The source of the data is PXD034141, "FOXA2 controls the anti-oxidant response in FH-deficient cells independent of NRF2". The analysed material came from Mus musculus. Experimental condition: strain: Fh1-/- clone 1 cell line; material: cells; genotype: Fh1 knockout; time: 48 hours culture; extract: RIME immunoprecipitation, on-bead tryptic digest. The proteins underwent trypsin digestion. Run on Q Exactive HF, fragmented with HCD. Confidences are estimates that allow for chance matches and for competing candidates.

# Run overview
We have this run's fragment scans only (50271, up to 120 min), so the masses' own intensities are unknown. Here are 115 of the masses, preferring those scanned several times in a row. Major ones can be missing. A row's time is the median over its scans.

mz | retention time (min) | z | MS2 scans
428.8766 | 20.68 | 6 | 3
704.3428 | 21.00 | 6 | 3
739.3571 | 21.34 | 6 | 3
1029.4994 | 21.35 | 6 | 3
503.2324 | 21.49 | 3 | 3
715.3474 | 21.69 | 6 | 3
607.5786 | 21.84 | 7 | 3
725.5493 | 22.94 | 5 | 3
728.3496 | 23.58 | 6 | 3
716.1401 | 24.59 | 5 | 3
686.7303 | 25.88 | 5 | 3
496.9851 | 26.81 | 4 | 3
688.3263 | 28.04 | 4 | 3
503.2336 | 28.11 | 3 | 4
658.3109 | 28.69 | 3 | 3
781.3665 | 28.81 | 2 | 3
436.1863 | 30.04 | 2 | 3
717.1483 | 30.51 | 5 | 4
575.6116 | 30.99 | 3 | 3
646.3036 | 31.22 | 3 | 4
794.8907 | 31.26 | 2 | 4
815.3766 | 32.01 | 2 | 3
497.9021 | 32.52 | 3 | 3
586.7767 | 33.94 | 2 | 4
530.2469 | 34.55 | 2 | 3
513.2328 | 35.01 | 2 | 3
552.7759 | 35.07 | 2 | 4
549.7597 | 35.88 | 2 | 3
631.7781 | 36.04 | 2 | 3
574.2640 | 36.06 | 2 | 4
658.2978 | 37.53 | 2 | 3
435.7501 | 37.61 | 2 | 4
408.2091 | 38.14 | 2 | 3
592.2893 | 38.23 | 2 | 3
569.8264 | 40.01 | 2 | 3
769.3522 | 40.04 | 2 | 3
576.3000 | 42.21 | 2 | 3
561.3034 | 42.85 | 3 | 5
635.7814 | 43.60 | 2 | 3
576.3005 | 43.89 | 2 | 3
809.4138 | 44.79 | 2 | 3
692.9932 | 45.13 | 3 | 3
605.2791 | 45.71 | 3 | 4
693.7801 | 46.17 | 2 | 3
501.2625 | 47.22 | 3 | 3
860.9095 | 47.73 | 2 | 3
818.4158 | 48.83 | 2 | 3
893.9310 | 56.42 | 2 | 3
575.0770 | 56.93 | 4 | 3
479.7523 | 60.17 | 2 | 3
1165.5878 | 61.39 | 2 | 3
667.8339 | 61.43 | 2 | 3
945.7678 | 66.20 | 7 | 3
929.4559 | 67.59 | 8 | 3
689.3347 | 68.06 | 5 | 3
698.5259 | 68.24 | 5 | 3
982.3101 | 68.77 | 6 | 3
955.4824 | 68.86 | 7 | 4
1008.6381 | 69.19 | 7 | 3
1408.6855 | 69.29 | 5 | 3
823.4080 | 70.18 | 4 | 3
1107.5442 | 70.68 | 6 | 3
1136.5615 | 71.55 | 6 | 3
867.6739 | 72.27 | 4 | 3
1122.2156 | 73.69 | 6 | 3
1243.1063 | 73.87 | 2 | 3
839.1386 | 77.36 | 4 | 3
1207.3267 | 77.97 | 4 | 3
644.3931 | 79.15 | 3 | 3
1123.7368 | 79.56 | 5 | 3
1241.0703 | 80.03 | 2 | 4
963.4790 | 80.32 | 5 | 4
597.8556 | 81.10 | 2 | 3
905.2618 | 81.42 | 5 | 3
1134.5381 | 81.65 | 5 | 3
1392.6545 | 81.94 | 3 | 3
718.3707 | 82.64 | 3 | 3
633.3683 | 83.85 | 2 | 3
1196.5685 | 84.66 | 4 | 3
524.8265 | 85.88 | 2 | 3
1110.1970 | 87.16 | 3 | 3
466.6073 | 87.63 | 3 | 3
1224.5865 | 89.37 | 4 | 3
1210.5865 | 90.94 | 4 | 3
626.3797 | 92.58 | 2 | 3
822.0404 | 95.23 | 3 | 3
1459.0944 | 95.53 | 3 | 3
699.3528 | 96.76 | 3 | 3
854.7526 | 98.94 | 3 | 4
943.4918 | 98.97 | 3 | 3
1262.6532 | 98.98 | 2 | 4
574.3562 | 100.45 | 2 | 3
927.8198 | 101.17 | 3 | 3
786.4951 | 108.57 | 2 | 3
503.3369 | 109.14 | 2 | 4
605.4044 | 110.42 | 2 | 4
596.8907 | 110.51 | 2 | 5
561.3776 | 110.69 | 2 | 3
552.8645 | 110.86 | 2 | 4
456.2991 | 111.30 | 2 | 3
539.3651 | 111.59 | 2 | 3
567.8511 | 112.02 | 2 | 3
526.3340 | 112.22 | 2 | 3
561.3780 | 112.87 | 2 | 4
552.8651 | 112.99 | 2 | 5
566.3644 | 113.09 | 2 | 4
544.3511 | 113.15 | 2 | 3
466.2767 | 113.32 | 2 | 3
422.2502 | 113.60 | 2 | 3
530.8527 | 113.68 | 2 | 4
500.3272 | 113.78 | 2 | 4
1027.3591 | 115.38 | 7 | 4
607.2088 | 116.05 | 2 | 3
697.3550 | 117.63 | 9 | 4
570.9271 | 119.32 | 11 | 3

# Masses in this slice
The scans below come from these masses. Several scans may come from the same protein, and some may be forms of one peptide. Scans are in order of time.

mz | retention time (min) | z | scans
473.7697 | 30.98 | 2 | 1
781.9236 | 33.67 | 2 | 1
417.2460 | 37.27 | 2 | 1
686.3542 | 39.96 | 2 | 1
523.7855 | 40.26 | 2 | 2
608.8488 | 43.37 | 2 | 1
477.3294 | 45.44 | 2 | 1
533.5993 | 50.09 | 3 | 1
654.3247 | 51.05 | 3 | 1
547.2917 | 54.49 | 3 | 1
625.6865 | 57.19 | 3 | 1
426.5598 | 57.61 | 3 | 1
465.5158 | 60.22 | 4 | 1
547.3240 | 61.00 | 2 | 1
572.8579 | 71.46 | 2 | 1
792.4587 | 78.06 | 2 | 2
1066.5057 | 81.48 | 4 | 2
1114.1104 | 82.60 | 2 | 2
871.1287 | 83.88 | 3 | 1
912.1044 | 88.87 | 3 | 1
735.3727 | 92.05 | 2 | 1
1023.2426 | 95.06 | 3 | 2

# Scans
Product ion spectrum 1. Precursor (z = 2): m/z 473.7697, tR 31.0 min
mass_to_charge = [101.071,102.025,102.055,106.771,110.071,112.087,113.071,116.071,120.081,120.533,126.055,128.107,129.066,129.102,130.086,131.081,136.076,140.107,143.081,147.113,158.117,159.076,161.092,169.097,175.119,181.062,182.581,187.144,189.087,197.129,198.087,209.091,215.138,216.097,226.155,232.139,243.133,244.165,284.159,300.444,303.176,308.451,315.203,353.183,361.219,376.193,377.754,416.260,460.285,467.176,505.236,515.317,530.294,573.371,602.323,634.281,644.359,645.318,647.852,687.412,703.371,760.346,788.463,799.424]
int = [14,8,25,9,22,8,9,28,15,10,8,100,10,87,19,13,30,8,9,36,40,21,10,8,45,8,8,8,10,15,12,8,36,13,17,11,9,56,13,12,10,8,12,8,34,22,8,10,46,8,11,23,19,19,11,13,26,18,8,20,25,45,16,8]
What each peak is: 112.087 [Imm-R-NH3], 131.081 [a2], 159.076 [b2], 175.119 [y1], 361.219 [y3], 460.285 [y4], 573.371 [y5], 687.412 [y6], 788.463 [y7]
Ranked matches:
1) ASTNLVSVR, probability 99%
Protein: Protein FAM83D (Fam83d, Q9D7I8)

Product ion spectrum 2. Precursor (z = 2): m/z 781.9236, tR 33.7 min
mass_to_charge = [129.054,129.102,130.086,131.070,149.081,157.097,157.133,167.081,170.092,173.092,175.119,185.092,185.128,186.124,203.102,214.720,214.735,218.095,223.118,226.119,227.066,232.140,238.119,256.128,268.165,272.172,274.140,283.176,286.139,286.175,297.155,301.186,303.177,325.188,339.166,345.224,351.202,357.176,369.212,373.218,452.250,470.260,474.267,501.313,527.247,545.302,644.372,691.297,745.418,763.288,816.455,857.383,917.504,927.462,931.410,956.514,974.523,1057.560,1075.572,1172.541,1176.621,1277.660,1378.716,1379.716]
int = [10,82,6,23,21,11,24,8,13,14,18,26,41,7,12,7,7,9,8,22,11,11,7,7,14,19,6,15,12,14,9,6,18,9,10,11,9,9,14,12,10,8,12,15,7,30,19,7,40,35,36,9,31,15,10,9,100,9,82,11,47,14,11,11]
What each peak is: 157.133 [a2], 173.092 [internal-AT], 175.119 [y1], 185.092 [internal-TT-H2O], 185.128 [b2], 203.102 [internal-TT], 256.128 [internal-ATT-H2O], 268.165 [b3-H2O], 272.172 [y2], 274.140 [internal-ATT], 286.175 [b3], 369.212 [b4-H2O], 373.218 [y3], 470.260 [b5-H2O], 474.267 [y4], 545.302 [y5], 644.372 [y6], 745.418 [y7], 816.455 [y8], 917.504 [y9], 956.514 [y10-H2O], 974.523 [y10], 1057.560 [y11-H2O], 1075.572 [y11], 1176.621 [y12], 1277.660 [y13], 1378.716 [y14], 1379.716 [y14 iso1]
Ranked matches:
1) IATTTTGTATVATTPR, probability 99%
Protein: Nuclear mitotic apparatus protein 1 (Numa1, E9Q7G0)

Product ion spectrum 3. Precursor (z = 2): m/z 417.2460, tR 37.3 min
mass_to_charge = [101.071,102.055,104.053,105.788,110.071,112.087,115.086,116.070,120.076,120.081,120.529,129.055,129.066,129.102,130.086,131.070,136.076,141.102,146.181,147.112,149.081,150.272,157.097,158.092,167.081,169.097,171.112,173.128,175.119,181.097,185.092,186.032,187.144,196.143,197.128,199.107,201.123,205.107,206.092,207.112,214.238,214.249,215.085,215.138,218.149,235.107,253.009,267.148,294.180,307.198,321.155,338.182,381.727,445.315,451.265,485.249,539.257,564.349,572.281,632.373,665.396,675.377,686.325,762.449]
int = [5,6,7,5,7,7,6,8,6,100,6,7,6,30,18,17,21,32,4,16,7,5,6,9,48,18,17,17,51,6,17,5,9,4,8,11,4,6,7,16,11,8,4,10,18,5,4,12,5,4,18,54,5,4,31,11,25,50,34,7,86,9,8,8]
What each peak is: 112.087 [Imm-R-NH3], 136.076 [Imm-Y], 141.102 [a2], 158.092 [y1-NH3], 169.097 [b2], 175.119 [y1], 321.155 [y2-NH3], 338.182 [y2], 381.727 [y6++], 451.265 [y3], 564.349 [y4], 665.396 [y5], 762.449 [y6]
Ranked matches:
1) APTLIYR, probability 99%
Protein: Sterol O-acyltransferase 1 (Soat1, Q61263)

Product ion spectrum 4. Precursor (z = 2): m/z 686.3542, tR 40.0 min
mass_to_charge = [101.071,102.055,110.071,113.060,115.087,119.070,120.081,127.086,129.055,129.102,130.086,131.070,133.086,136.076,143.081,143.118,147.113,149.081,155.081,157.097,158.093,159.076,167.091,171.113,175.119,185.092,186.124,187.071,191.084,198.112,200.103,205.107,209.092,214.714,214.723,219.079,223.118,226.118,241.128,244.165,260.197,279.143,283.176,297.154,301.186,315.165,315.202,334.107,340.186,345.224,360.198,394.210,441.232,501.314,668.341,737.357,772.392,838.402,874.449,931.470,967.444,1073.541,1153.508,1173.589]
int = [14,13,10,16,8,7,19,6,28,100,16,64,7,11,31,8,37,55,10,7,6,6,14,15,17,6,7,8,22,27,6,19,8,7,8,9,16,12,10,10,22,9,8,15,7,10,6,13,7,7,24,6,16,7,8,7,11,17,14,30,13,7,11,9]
What each peak is: 102.055 [Imm-E], 129.102 [y1-H2O], 130.086 [y1-NH3], 147.113 [y1], 171.113 [a2], 260.197 [y2], 441.232 [b3], 874.449 [y8], 931.470 [y9], 1173.589 [y10]
Ranked matches:
1) TPK[Glutaryl]GPSSVEDIK, probability 40%
Protein: Nucleophosmin (Npm1, Q61937), if the peptide is right

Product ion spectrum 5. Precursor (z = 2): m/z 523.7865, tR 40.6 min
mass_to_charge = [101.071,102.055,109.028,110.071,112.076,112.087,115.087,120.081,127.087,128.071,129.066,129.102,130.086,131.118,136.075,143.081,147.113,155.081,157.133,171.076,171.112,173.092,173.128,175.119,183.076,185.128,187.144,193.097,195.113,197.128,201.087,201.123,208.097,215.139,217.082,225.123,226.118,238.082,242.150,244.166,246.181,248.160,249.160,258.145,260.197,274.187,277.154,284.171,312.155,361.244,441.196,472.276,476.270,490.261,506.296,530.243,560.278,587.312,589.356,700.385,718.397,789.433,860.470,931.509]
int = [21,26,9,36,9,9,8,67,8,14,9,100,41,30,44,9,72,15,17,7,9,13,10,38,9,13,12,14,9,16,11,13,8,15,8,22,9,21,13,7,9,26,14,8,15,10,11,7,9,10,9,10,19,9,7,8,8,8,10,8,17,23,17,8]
What each peak is: 101.071 [Imm-Q], 102.055 [Imm-E], 129.102 [y1-H2O], 130.086 [y1-NH3], 147.113 [y1], 225.123 [b2-NH3], 242.150 [b2], 248.160 [y2], 312.155 [b3-NH3], 361.244 [y3], 441.196 [b4-NH3], 476.270 [y4], 589.356 [y5], 700.385 [y6-H2O], 718.397 [y6]
Ranked matches:
1) LQSELDLTK, probability 98%
Protein: Family with sequence similarity 184, member A (Fam184a, E9PW83)

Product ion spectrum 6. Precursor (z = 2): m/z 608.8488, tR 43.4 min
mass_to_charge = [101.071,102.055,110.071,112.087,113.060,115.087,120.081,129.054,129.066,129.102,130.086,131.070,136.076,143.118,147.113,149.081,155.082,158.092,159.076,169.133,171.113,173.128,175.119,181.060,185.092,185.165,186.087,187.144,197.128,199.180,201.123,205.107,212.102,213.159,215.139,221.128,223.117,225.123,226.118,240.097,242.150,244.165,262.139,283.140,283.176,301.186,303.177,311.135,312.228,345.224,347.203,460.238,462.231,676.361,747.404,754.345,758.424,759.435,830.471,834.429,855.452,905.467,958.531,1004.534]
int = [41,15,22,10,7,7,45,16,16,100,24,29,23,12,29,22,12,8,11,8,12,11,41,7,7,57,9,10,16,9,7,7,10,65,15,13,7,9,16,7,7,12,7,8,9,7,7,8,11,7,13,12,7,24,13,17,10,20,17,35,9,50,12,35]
What each peak is: 112.087 [Imm-R-NH3], 158.092 [y1-NH3], 175.119 [y1], 185.165 [a2], 213.159 [b2], 312.228 [b3], 347.203 [y3], 462.231 [y4], 676.361 [y6], 747.404 [y7], 834.429 [y8], 905.467 [y9], 1004.534 [y10]
Ranked matches:
1) VLVASATLDTAR, probability 99%
Protein: Pre-mRNA-splicing factor ATP-dependent RNA helicase DHX16 (Dhx16, Q921Y1)

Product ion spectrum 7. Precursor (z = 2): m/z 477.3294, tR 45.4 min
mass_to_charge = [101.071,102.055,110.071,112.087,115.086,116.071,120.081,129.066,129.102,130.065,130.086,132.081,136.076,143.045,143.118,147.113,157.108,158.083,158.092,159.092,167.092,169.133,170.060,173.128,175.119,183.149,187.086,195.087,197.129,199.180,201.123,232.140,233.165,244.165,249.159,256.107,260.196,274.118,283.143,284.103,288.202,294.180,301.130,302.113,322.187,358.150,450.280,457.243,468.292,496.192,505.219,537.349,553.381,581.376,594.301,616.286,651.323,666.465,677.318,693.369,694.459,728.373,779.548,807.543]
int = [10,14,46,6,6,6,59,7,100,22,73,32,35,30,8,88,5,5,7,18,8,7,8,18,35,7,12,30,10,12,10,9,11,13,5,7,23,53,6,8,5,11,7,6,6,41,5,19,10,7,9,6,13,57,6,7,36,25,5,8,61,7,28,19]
What each peak is: 112.087 [Imm-R-NH3], 129.102 [y1-H2O], 130.086 [y1-NH3], 147.113 [y1], 260.196 [y2], 450.280 [b4-H2O], 468.292 [b4], 553.381 [a5], 581.376 [b5], 666.465 [a6], 694.459 [b6], 779.548 [a7], 807.543 [b7]
Ranked matches:
1) RLPTLLLK, probability 95%
Protein: U3 small nucleolar ribonucleoprotein protein IMP3 (Imp3, Q921Y2)
Looks chimeric with: DWGHYFK, 2+, precursor 476.72. Ions: 294.180 [y2], 302.113 [b2], 457.243 [y3], 496.192 [b4], 594.301 [y4], 651.323 [y5]

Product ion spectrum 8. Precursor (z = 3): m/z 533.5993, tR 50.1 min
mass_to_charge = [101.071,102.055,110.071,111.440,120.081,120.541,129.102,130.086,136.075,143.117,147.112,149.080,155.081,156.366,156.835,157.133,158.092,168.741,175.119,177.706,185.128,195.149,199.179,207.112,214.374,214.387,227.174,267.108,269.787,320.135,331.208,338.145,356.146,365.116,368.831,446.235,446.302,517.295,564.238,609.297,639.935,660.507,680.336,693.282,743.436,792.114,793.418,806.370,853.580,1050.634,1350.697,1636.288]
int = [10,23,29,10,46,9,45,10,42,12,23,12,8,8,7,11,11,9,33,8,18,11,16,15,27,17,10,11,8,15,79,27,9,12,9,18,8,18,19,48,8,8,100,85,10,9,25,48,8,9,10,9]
What each peak is: 102.055 [Imm-E], 110.071 [Imm-H], 136.075 [Imm-Y], 157.133 [internal-LA-CO], 158.092 [y1-NH3], 175.119 [y1], 185.128 [internal-LA], 199.179 [internal-LL-CO], 227.174 [internal-LL], 267.108 [b2], 320.135 [b3-H2O], 331.208 [y3], 338.145 [b3], 356.146 [internal-PEE], 446.235 [y4], 564.238 [b5], 609.297 [y5], 680.336 [y6], 693.282 [b6], 793.418 [y7], 806.370 [b7]
Ranked matches:
1) HEAPEELLAYDGVR, probability 99%
Protein: Transducin beta-like protein 3 (Tbl3, Q8C4J7)

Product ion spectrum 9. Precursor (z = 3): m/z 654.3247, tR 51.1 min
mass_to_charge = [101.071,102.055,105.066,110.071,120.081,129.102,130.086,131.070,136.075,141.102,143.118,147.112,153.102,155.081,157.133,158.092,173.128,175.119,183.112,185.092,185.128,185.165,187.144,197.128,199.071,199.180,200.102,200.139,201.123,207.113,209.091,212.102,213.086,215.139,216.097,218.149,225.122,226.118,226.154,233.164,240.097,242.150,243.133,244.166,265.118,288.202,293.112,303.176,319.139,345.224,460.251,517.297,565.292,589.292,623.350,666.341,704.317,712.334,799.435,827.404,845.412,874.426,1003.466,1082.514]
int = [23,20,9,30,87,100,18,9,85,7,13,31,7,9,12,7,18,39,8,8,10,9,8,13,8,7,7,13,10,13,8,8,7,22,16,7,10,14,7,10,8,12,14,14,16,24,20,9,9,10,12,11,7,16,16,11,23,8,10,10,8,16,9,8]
What each peak is: 102.055 [Imm-E], 110.071 [Imm-H], 136.075 [Imm-Y], 158.092 [y1-NH3], 173.128 [a2], 175.119 [y1], 183.112 [b2-H2O], 201.123 [b2], 460.251 [y4], 589.292 [y5], 704.317 [y6], 712.334 [y13++], 827.404 [b8-H2O], 845.412 [b8], 874.426 [y8], 1003.466 [y9]
Ranked matches:
1) ISHSLYSGIEGLDESPTR, probability 99%
Protein: Partitioning defective 3 homolog (Pard3, Q99NH2)

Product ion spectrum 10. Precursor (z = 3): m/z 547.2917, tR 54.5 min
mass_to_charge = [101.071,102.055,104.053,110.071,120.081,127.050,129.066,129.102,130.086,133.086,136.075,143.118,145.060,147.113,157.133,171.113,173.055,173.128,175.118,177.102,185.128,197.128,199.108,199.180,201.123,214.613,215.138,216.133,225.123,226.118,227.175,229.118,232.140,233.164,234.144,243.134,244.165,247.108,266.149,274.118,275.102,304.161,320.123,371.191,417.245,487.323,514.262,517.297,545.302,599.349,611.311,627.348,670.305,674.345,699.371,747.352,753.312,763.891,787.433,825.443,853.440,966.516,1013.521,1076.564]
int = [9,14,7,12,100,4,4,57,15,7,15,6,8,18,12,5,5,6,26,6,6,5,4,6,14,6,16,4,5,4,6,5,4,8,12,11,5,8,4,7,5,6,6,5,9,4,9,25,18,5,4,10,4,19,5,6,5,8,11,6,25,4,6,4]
What each peak is: 101.071 [Imm-Q], 102.055 [Imm-E], 175.118 [y1], 215.138 [a2], 225.123 [b2-H2O], 243.134 [b2], 304.161 [y2], 371.191 [internal-LEQ], 417.245 [y3], 514.262 [b4], 545.302 [y4], 599.349 [a5], 627.348 [b5], 674.345 [y5], 699.371 [y11++], 763.891 [y12++], 787.433 [y6], 825.443 [a7], 853.440 [b7], 966.516 [b8], 1013.521 [y8]
Ranked matches:
1) IEDRIPELEQLER, probability 99%
Protein: U3 small nucleolar RNA-associated protein 6 homolog (Utp6, Q8VCY6)

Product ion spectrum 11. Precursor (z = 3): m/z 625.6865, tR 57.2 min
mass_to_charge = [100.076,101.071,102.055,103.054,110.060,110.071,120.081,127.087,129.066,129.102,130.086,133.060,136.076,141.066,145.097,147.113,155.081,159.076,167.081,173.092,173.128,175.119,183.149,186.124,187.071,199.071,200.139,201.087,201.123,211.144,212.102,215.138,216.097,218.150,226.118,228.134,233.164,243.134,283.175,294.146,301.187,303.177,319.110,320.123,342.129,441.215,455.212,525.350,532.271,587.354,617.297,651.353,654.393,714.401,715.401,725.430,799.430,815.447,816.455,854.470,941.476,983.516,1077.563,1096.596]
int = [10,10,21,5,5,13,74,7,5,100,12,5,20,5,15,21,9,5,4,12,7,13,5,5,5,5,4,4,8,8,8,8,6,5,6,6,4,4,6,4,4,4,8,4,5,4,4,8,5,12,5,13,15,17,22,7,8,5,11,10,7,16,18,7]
What each peak is: 102.055 [Imm-E], 120.081 [Imm-F], 127.087 [b2-NH3++], 129.102 [y1-H2O], 130.086 [y1-NH3], 147.113 [y1], 294.146 [y2], 441.215 [y3], 525.350 [b5], 587.354 [y5-CH4SO], 651.353 [y5], 654.393 [b6], 725.430 [b7], 854.470 [b8], 983.516 [b9], 1096.596 [b10]
Ranked matches:
1) RLLAAEAEELKPLFM[Oxidation]K, probability 99%
Protein: Sterol O-acyltransferase 1 (Soat1, Q61263)

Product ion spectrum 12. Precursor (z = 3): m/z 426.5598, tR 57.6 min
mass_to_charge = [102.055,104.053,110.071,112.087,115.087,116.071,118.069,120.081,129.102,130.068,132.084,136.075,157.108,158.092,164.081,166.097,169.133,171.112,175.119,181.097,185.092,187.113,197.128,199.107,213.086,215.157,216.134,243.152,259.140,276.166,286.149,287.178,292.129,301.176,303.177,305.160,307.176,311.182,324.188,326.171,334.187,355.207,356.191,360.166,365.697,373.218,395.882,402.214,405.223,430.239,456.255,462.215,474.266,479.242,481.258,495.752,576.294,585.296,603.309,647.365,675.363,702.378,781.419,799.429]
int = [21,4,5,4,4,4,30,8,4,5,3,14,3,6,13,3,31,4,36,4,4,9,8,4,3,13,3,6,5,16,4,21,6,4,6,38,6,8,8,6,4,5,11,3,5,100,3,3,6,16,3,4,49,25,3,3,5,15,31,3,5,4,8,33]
What each peak is: 112.087 [Imm-R-NH3], 157.108 [y1-H2O], 158.092 [y1-NH3], 175.119 [y1], 185.092 [b2-H2O], 187.113 [y3++], 355.207 [y3-H2O], 356.191 [y3-NH3], 373.218 [y3], 456.255 [y4-H2O], 462.215 [b5], 474.266 [y4], 799.429 [y8-NH3]
Ranked matches:
1) TTTGTATVATTPR, probability 30%
2) TTTGTATVATPTR, probability 15%
The peaks leave doubt about the order of one residue pair.
Protein: Nuclear mitotic apparatus protein 1 (Numa1, E9Q7G0), if the peptide is right

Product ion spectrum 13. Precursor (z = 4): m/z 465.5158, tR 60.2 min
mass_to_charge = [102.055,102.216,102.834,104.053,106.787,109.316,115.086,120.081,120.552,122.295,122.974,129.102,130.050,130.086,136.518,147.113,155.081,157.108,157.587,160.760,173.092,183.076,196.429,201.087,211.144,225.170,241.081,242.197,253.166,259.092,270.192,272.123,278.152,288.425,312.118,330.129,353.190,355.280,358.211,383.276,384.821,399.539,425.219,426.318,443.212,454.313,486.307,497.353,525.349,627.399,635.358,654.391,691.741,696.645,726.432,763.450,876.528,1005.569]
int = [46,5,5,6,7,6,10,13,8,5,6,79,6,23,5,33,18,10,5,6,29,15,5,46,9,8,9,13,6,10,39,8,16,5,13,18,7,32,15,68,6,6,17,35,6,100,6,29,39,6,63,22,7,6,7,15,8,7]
Relative to scan 11, this peptide measures about 16.00 Da lighter. The peaks in common include scan 11's b5, b6 and y1. Moved by the same mass: that scan's y3 to 425.219, y5 to 635.358.
What each peak is: 102.055 [Imm-E], 104.053 [Imm-M], 120.081 [Imm-F], 129.102 [y1-H2O], 130.086 [y1-NH3], 147.113 [y1], 173.092 [internal-AE-CO], 183.076 [internal-AE-H2O], 201.087 [internal-AE], 211.144 [internal-PL], 241.081 [internal-EE-H2O], 242.197 [a2], 253.166 [b2-NH3], 259.092 [internal-EE], 270.192 [b2], 272.123 [internal-AAE], 278.152 [y2], 312.118 [internal-EAE-H2O], 330.129 [internal-EAE], 355.280 [a3], 358.211 [internal-PLF], 383.276 [b3], 425.219 [y3], 426.318 [a4], 443.212 [internal-AEEL], 454.313 [b4], 486.307 [internal-KPLF], 497.353 [a5], 525.349 [b5], 635.358 [y5], 654.391 [b6], 763.450 [y6], 876.528 [y7], 1005.569 [y8]
Ranked matches:
1) RLLAAEAEELKPLFMK, probability 99%
Protein: Sterol O-acyltransferase 1 (Soat1, Q61263)

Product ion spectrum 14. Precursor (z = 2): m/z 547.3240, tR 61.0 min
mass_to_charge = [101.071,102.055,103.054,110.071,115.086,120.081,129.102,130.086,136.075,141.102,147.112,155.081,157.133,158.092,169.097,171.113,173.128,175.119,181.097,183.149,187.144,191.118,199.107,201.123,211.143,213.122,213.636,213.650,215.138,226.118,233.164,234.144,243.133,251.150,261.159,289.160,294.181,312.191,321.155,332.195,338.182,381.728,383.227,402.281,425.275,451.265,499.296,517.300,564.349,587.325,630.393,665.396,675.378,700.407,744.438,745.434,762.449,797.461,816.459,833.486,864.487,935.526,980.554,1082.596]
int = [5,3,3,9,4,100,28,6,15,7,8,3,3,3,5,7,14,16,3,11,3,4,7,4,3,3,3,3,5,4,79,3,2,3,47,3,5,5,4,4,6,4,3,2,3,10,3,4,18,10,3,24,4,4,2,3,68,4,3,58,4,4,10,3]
Against scan 3, this peptide measures about 260.16 Da heavier. Recurring here: scan 3's y1, y2, y3, y4, y5, y6 and y6++.
What each peak is: 120.081 [Imm-F], 136.075 [Imm-Y], 141.102 [internal-AP-CO], 158.092 [y1-NH3], 169.097 [internal-AP], 171.113 [internal-PT-CO], 175.119 [y1], 181.097 [internal-PT-H2O], 187.144 [internal-TL-CO], 199.107 [internal-PT], 215.138 [internal-TL], 233.164 [a2], 261.159 [b2], 294.181 [internal-PTL-H2O], 312.191 [internal-PTL], 321.155 [y2-NH3], 332.195 [b3], 338.182 [y2], 381.728 [y6++], 383.227 [internal-APTL], 425.275 [internal-PTLI], 451.265 [y3], 564.349 [y4], 665.396 [y5], 744.438 [y6-H2O], 762.449 [y6], 816.459 [y7-NH3], 833.486 [y7], 980.554 [y8]
Ranked matches:
1) LFAPTLIYR, probability 99%
Protein: Sterol O-acyltransferase 1 (Soat1, Q61263)

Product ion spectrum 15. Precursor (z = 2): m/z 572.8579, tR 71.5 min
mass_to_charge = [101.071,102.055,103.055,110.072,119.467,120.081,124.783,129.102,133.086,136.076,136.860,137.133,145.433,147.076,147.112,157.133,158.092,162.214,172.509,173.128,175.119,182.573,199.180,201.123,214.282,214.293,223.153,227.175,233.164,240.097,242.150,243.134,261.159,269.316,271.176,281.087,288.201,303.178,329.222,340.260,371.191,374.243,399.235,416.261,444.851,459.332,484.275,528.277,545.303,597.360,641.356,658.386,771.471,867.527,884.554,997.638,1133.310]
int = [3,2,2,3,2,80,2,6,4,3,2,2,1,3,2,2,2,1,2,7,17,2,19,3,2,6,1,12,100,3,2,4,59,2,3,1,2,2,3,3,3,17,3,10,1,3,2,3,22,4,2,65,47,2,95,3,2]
What each peak is: 101.071 [Imm-Q], 102.055 [Imm-E], 120.081 [Imm-F], 158.092 [y1-NH3], 175.119 [y1], 199.180 [internal-IL-CO], 227.175 [internal-IL], 233.164 [a2], 242.150 [internal-QI], 243.134 [internal-LE], 261.159 [b2], 271.176 [y2-NH3], 288.201 [y2], 340.260 [internal-ILI], 371.191 [internal-LEQ], 374.243 [b3], 399.235 [y3-NH3], 416.261 [y3], 484.275 [internal-ILEQ], 528.277 [y4-NH3], 545.303 [y4], 641.356 [y5-NH3], 658.386 [y5], 771.471 [y6], 867.527 [y7-NH3], 884.554 [y7], 997.638 [y8]
Ranked matches:
1) FILILEQIR, probability 99%
Protein: Sterol O-acyltransferase 1 (Soat1, Q61263)

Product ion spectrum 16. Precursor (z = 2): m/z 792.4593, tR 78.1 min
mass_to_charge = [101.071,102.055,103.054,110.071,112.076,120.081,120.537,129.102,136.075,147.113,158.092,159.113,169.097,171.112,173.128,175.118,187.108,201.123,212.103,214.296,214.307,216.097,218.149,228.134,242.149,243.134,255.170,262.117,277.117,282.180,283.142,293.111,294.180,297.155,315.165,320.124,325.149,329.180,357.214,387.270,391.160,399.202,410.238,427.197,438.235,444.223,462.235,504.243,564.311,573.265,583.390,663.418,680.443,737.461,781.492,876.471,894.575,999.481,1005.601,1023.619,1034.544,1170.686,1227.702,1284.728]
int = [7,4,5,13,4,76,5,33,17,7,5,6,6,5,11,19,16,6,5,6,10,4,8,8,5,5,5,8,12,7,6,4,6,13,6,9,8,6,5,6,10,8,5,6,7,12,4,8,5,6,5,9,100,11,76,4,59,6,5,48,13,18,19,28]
What each peak is: 102.055 [Imm-E], 120.081 [Imm-F], 158.092 [y1-NH3], 159.113 [a2], 169.097 [b2-H2O], 171.112 [internal-LG], 173.128 [internal-SL-CO], 175.118 [y1], 187.108 [b2], 201.123 [internal-SL], 228.134 [internal-LGG], 243.134 [internal-EI], 262.117 [internal-GGF], 277.117 [internal-FE], 282.180 [b3-H2O], 294.180 [internal-PPV], 315.165 [internal-SLGG], 357.214 [b4], 387.270 [y3], 391.160 [internal-GGFE], 583.390 [y5], 663.418 [y6-NH3], 680.443 [y6], 781.492 [y7], 894.575 [y8], 1005.601 [y9-H2O], 1023.619 [y9], 1170.686 [y10], 1227.702 [y11], 1284.728 [y12]
Ranked matches:
1) VSLGGFEITPPVVLR, probability 99%
Protein: Nucleophosmin (Npm1, Q61937)

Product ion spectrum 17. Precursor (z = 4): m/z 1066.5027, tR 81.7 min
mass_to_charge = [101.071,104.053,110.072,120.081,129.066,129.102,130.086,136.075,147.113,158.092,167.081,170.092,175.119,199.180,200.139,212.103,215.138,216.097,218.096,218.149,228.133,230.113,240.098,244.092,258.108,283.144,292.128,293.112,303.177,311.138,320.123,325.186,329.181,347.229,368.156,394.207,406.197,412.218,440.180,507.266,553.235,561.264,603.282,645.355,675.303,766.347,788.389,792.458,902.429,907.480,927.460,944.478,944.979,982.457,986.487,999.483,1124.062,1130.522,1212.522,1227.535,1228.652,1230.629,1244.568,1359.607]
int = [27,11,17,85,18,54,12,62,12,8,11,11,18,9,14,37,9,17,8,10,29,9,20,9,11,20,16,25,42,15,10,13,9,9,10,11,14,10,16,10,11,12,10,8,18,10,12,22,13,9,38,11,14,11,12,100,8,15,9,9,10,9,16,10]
What each peak is: 101.071 [Imm-Q], 110.072 [Imm-H], 120.081 [Imm-F], 129.102 [y1-H2O], 130.086 [y1-NH3], 147.113 [y1], 200.139 [y2-H2O], 216.097 [b2], 218.149 [y2], 329.181 [y3-NH3]
Ranked matches:
1) TNTNDIQNSSLRNHLGASESSVSVSDFQVNQGDSHTSQAK isolated at M+3, probability 40%
Protein: Coiled-coil domain-containing protein 73 (Ccdc73, Q8CDM4), if the peptide is right

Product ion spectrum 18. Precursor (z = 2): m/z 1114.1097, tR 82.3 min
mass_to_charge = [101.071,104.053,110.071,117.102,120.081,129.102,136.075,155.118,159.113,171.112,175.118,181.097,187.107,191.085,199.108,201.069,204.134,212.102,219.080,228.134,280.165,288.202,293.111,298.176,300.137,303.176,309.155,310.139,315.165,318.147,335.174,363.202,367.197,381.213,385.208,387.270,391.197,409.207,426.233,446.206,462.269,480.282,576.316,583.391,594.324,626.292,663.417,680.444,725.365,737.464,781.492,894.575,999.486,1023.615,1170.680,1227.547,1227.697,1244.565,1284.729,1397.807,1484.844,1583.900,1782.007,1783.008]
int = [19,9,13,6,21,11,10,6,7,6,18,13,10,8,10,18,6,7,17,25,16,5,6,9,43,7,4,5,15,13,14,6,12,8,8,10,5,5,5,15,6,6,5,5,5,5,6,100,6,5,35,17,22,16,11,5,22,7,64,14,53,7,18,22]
Compared with scan 16, this peptide measures about 643.30 Da heavier. The peaks in common include that scan's y5, y6, y7, y8, y9, y10, y11 and y12.
What each peak is: 101.071 [Imm-Q], 104.053 [Imm-M], 120.081 [Imm-F], 159.113 [internal-SV-CO], 171.112 [internal-LG], 175.118 [y1], 181.097 [internal-PT-H2O], 187.107 [internal-SV], 191.085 [a2], 199.108 [internal-PT], 201.069 [b2-H2O], 219.080 [b2], 228.134 [internal-VQ], 280.165 [internal-PTV-H2O], 288.202 [y2], 298.176 [internal-PTV], 300.137 [b3-H2O], 315.165 [internal-SVQ], 318.147 [b3], 385.208 [internal-PTVS], 387.270 [y3], 426.233 [internal-VQPT], 446.206 [b4], 583.391 [y5], 626.292 [b6-H2O], 663.417 [y6-NH3], 680.444 [y6], 725.365 [b7-H2O], 781.492 [y7], 894.575 [y8], 1023.615 [y9], 1170.680 [y10], 1227.697 [y11], 1284.729 [y12], 1397.807 [y13], 1484.844 [y14], 1583.900 [y15], 1782.007 [y17], 1783.008 [y17 iso1]
Ranked matches:
1) MSVQPTVSLGGFEITPPVVLR, probability 99%
Protein: Nucleophosmin (Npm1, Q61937)

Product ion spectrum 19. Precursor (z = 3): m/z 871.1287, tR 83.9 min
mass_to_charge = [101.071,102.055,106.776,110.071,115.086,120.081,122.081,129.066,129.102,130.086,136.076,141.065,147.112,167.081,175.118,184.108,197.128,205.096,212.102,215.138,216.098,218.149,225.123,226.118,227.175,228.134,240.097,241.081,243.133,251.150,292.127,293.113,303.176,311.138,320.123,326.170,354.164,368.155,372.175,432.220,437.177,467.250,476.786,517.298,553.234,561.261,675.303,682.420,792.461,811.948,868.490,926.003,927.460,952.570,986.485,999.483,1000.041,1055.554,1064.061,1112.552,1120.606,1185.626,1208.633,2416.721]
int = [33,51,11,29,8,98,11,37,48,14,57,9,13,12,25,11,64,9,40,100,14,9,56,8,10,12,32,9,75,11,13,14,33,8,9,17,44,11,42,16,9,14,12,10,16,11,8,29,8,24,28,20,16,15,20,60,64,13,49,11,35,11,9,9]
What each peak is: 102.055 [a1], 120.081 [Imm-F], 175.118 [y1], 184.108 [internal-NP-CO], 212.102 [internal-NP], 215.138 [a2], 225.123 [b2-H2O], 227.175 [internal-LL], 228.134 [internal-NL], 243.133 [b2], 354.164 [b3-H2O], 372.175 [b3], 467.250 [b4-H2O], 476.786 [y8++], 682.420 [y6], 811.948 [y15++], 868.490 [y16++], 926.003 [y17++], 952.570 [y8], 1055.554 [y19-NH3++], 1064.061 [y19++], 1120.606 [y20++], 1208.633 [y11-NH3]
Ranked matches:
1) ELELEFDLGNLLASDRNPPTVLR, probability 90%
Protein: Ribosome biogenesis regulatory protein homolog (Rrs1, Q9CYH6)

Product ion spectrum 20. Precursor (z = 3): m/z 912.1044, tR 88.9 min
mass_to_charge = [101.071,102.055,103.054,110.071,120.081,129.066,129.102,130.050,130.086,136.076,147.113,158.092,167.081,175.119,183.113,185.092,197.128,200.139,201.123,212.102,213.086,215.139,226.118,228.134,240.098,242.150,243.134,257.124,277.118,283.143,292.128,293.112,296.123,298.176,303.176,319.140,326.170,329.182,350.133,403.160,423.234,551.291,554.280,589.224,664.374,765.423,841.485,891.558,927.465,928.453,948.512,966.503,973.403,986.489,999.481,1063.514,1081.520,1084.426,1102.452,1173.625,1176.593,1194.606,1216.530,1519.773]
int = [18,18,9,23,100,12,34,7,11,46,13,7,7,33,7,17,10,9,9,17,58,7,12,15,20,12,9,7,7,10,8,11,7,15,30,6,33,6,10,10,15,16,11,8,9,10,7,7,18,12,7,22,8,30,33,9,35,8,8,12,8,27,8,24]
What each peak is: 101.071 [a1], 102.055 [Imm-E], 120.081 [Imm-F], 136.076 [Imm-Y], 158.092 [y1-NH3], 175.119 [y1], 185.092 [internal-PD-CO], 197.128 [internal-TL-H2O], 213.086 [internal-PD], 215.139 [internal-TL], 240.098 [b2-NH3], 242.150 [internal-LQ], 243.134 [internal-EI], 257.124 [b2], 277.118 [internal-FE], 292.128 [internal-QY], 293.112 [internal-YE], 326.170 [internal-IPD], 329.182 [internal-NTL], 350.133 [internal-YEG], 403.160 [b3-NH3], 423.234 [y3], 551.291 [y4], 554.280 [internal-PDILD], 589.224 [b5-NH3], 664.374 [y5], 765.423 [y6], 966.503 [y8], 973.403 [b8], 1063.514 [y9-H2O], 1081.520 [y9], 1084.426 [b9-H2O], 1102.452 [b9], 1176.593 [y10-H2O], 1194.606 [y10], 1519.773 [y13]
Ranked matches:
1) QQYEGYGFEIPDILDSNTLQTFR, probability 99%
Protein: Translation machinery-associated protein 16 (Tma16, Q9CR02)

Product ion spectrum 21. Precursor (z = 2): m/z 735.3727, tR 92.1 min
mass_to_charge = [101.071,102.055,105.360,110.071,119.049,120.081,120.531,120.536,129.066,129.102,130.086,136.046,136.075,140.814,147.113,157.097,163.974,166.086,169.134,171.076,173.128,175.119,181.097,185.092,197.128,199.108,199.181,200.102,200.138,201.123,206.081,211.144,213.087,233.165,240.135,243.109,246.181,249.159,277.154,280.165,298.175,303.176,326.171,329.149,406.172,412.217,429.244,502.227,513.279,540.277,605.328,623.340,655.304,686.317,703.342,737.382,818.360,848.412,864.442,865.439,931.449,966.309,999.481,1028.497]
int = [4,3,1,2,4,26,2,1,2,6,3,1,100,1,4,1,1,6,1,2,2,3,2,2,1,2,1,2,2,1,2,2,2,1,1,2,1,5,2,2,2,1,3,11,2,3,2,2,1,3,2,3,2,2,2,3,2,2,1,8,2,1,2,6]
What each peak is: 101.071 [Imm-Q], 120.081 [Imm-F], 136.075 [Imm-Y], 166.086 [y1], 173.128 [internal-TV-CO], 181.097 [internal-PT-H2O], 185.092 [a2], 199.108 [internal-PT], 201.123 [internal-TV], 211.144 [internal-PL], 213.087 [b2], 243.109 [internal-NQ], 249.159 [internal-YL-CO], 277.154 [internal-YL], 298.175 [a3], 326.171 [b3], 329.149 [y2], 406.172 [internal-NQY], 412.217 [internal-PTVN], 540.277 [internal-PTVNQ], 605.328 [b6-H2O], 623.340 [b6], 703.342 [internal-PTVNQY], 737.382 [b7], 848.412 [b8-NH3], 865.439 [b8], 1028.497 [b9]
Ranked matches:
1) DPLPTVNQYLYF, probability 99%
Protein: Sterol O-acyltransferase 1 (Soat1, Q61263)

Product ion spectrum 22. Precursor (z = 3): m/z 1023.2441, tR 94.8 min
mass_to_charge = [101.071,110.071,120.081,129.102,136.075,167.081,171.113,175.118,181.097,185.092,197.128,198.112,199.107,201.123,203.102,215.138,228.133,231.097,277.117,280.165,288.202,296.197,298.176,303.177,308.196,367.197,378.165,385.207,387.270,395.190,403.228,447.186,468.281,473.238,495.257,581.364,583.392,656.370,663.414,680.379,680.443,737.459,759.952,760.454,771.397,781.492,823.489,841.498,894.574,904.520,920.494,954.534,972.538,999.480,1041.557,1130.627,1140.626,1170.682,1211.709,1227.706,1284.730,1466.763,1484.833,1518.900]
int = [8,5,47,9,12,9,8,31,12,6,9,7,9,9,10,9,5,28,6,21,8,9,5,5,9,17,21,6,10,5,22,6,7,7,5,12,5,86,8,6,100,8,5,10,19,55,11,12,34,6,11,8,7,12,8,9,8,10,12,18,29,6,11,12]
Relative to scan 18, this peptide measures about 840.51 Da heavier. Shared peaks include scan 18's y3, y5, y6, y7, y8, y10, y11 and y12.
What each peak is: 101.071 [Imm-Q], 120.081 [Imm-F], 171.113 [internal-LG], 175.118 [y1], 181.097 [internal-PT-H2O], 197.128 [internal-PV], 199.107 [internal-PT], 201.123 [b2], 215.138 [internal-TL], 228.133 [internal-VQ], 277.117 [internal-FE], 280.165 [internal-PTV-H2O], 288.202 [y2], 296.197 [b3-H2O], 298.176 [internal-PTV], 385.207 [internal-PTVS], 387.270 [y3], 468.281 [b5-H2O], 581.364 [b6-H2O], 583.392 [y5], 663.414 [y6-NH3], 680.443 [y6], 781.492 [y7], 894.574 [y8], 954.534 [b8-H2O], 1170.682 [y10], 1227.706 [y11], 1284.730 [y12]
Ranked matches:
1) VTLATLK[GG]MSVQPTVSLGGFEITPPVVLR, probability 90%
Protein: Nucleophosmin (Npm1, Q61937)

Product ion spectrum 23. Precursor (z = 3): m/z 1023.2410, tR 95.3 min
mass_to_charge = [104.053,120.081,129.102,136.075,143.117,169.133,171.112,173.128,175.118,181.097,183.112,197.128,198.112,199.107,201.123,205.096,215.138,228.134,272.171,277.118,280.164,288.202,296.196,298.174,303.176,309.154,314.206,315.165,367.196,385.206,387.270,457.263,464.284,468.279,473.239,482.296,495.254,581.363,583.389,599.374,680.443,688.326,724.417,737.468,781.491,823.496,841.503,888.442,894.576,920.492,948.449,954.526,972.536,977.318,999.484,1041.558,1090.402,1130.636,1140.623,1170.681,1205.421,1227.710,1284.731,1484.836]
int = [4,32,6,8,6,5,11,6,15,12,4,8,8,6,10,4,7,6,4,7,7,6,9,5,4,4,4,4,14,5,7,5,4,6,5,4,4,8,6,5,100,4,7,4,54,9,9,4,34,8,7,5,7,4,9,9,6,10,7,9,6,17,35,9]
The same precursor as scan 22. A modification may sit on another residue here, which would move the fragments between the two sites. Recurring here: that scan's y3, y5, y6, y7, y8, y10, y11 and y12.
What each peak is: 104.053 [Imm-M], 120.081 [Imm-F], 143.117 [internal-LG-CO], 169.133 [internal-PV-CO], 171.112 [internal-LG], 173.128 [a2], 175.118 [y1], 181.097 [internal-PT-H2O], 183.112 [b2-H2O], 197.128 [internal-PV], 199.107 [internal-PT], 201.123 [b2], 205.096 [internal-GF], 215.138 [internal-TL], 228.134 [internal-VQ], 277.118 [internal-FE], 280.164 [internal-PTV-H2O], 288.202 [y2], 296.196 [b3-H2O], 298.174 [internal-PTV], 314.206 [b3], 315.165 [internal-SVQ], 385.206 [internal-PTVS], 387.270 [y3], 457.263 [internal-TLK[Glutaryl]], 468.279 [b5-H2O], 581.363 [b6-H2O], 583.389 [y5], 599.374 [b6], 680.443 [y6], 781.491 [y7], 823.496 [b7-H2O], 841.503 [b7], 894.576 [y8], 954.526 [b8-H2O], 972.536 [b8], 1041.558 [b9-H2O], 1140.623 [b10-H2O], 1170.681 [y10], 1227.710 [y11], 1284.731 [y12], 1484.836 [y14]
Ranked matches:
1) VTLATLK[Glutaryl]MSVQPTVSLGGFEITPPVVLR, probability 90%
Protein: Nucleophosmin (Npm1, Q61937)

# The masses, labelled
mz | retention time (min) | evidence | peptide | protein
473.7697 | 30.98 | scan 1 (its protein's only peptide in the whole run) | ASTNLVSVR | Fam83d (rests on one peptide)
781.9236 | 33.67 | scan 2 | IATTTTGTATVATTPR | Numa1
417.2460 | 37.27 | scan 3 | APTLIYR | Soat1
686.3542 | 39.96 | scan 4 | TPK[Glutaryl]GPSSVEDIK (only a guess) | Npm1, if the peptide is right
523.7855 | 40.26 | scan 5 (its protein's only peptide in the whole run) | LQSELDLTK | Fam184a (rests on one peptide)
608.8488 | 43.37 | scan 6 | VLVASATLDTAR | Dhx16
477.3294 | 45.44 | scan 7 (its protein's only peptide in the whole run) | RLPTLLLK | Imp3 (rests on one peptide)
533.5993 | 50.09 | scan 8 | HEAPEELLAYDGVR | Tbl3
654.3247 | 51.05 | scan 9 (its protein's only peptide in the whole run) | ISHSLYSGIEGLDESPTR | Pard3 (rests on one peptide)
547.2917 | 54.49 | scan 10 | IEDRIPELEQLER | Utp6
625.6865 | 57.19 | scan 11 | RLLAAEAEELKPLFM[Oxidation]K | Soat1
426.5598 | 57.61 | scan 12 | TTTGTATVATTPR (only a guess) | Numa1, if the peptide is right
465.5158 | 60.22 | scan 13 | RLLAAEAEELKPLFMK | Soat1
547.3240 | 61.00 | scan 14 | LFAPTLIYR | Soat1
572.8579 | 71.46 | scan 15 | FILILEQIR | Soat1
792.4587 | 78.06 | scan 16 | VSLGGFEITPPVVLR | Npm1
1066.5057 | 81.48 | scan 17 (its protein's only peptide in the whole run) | TNTNDIQNSSLRNHLGASESSVSVSDFQVNQGDSHTSQAK isolated at M+3 (only a guess) | Ccdc73, if the peptide is right (rests on one peptide)
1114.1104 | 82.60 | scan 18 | MSVQPTVSLGGFEITPPVVLR | Npm1
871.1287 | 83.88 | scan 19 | ELELEFDLGNLLASDRNPPTVLR | Rrs1
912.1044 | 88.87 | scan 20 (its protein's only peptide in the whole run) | QQYEGYGFEIPDILDSNTLQTFR | Tma16 (rests on one peptide)
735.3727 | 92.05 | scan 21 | DPLPTVNQYLYF | Soat1
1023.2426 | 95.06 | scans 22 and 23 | VTLATLK[Glutaryl]MSVQPTVSLGGFEITPPVVLR | Npm1

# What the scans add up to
- Scans 3, 11, 13, 14, 15 and 21: 5 peptides of Sterol O-acyltransferase 1 (Soat1, Q61263). These scans cover residues 42-57, 244-252 and 279-299 of its 540 residues.
- Scans 16, 18, 22 and 23: 3 peptides of Nucleophosmin (Npm1, Q61937). These scans cover residues 74-101 of its 292 residues. Scan 4 may belong here too.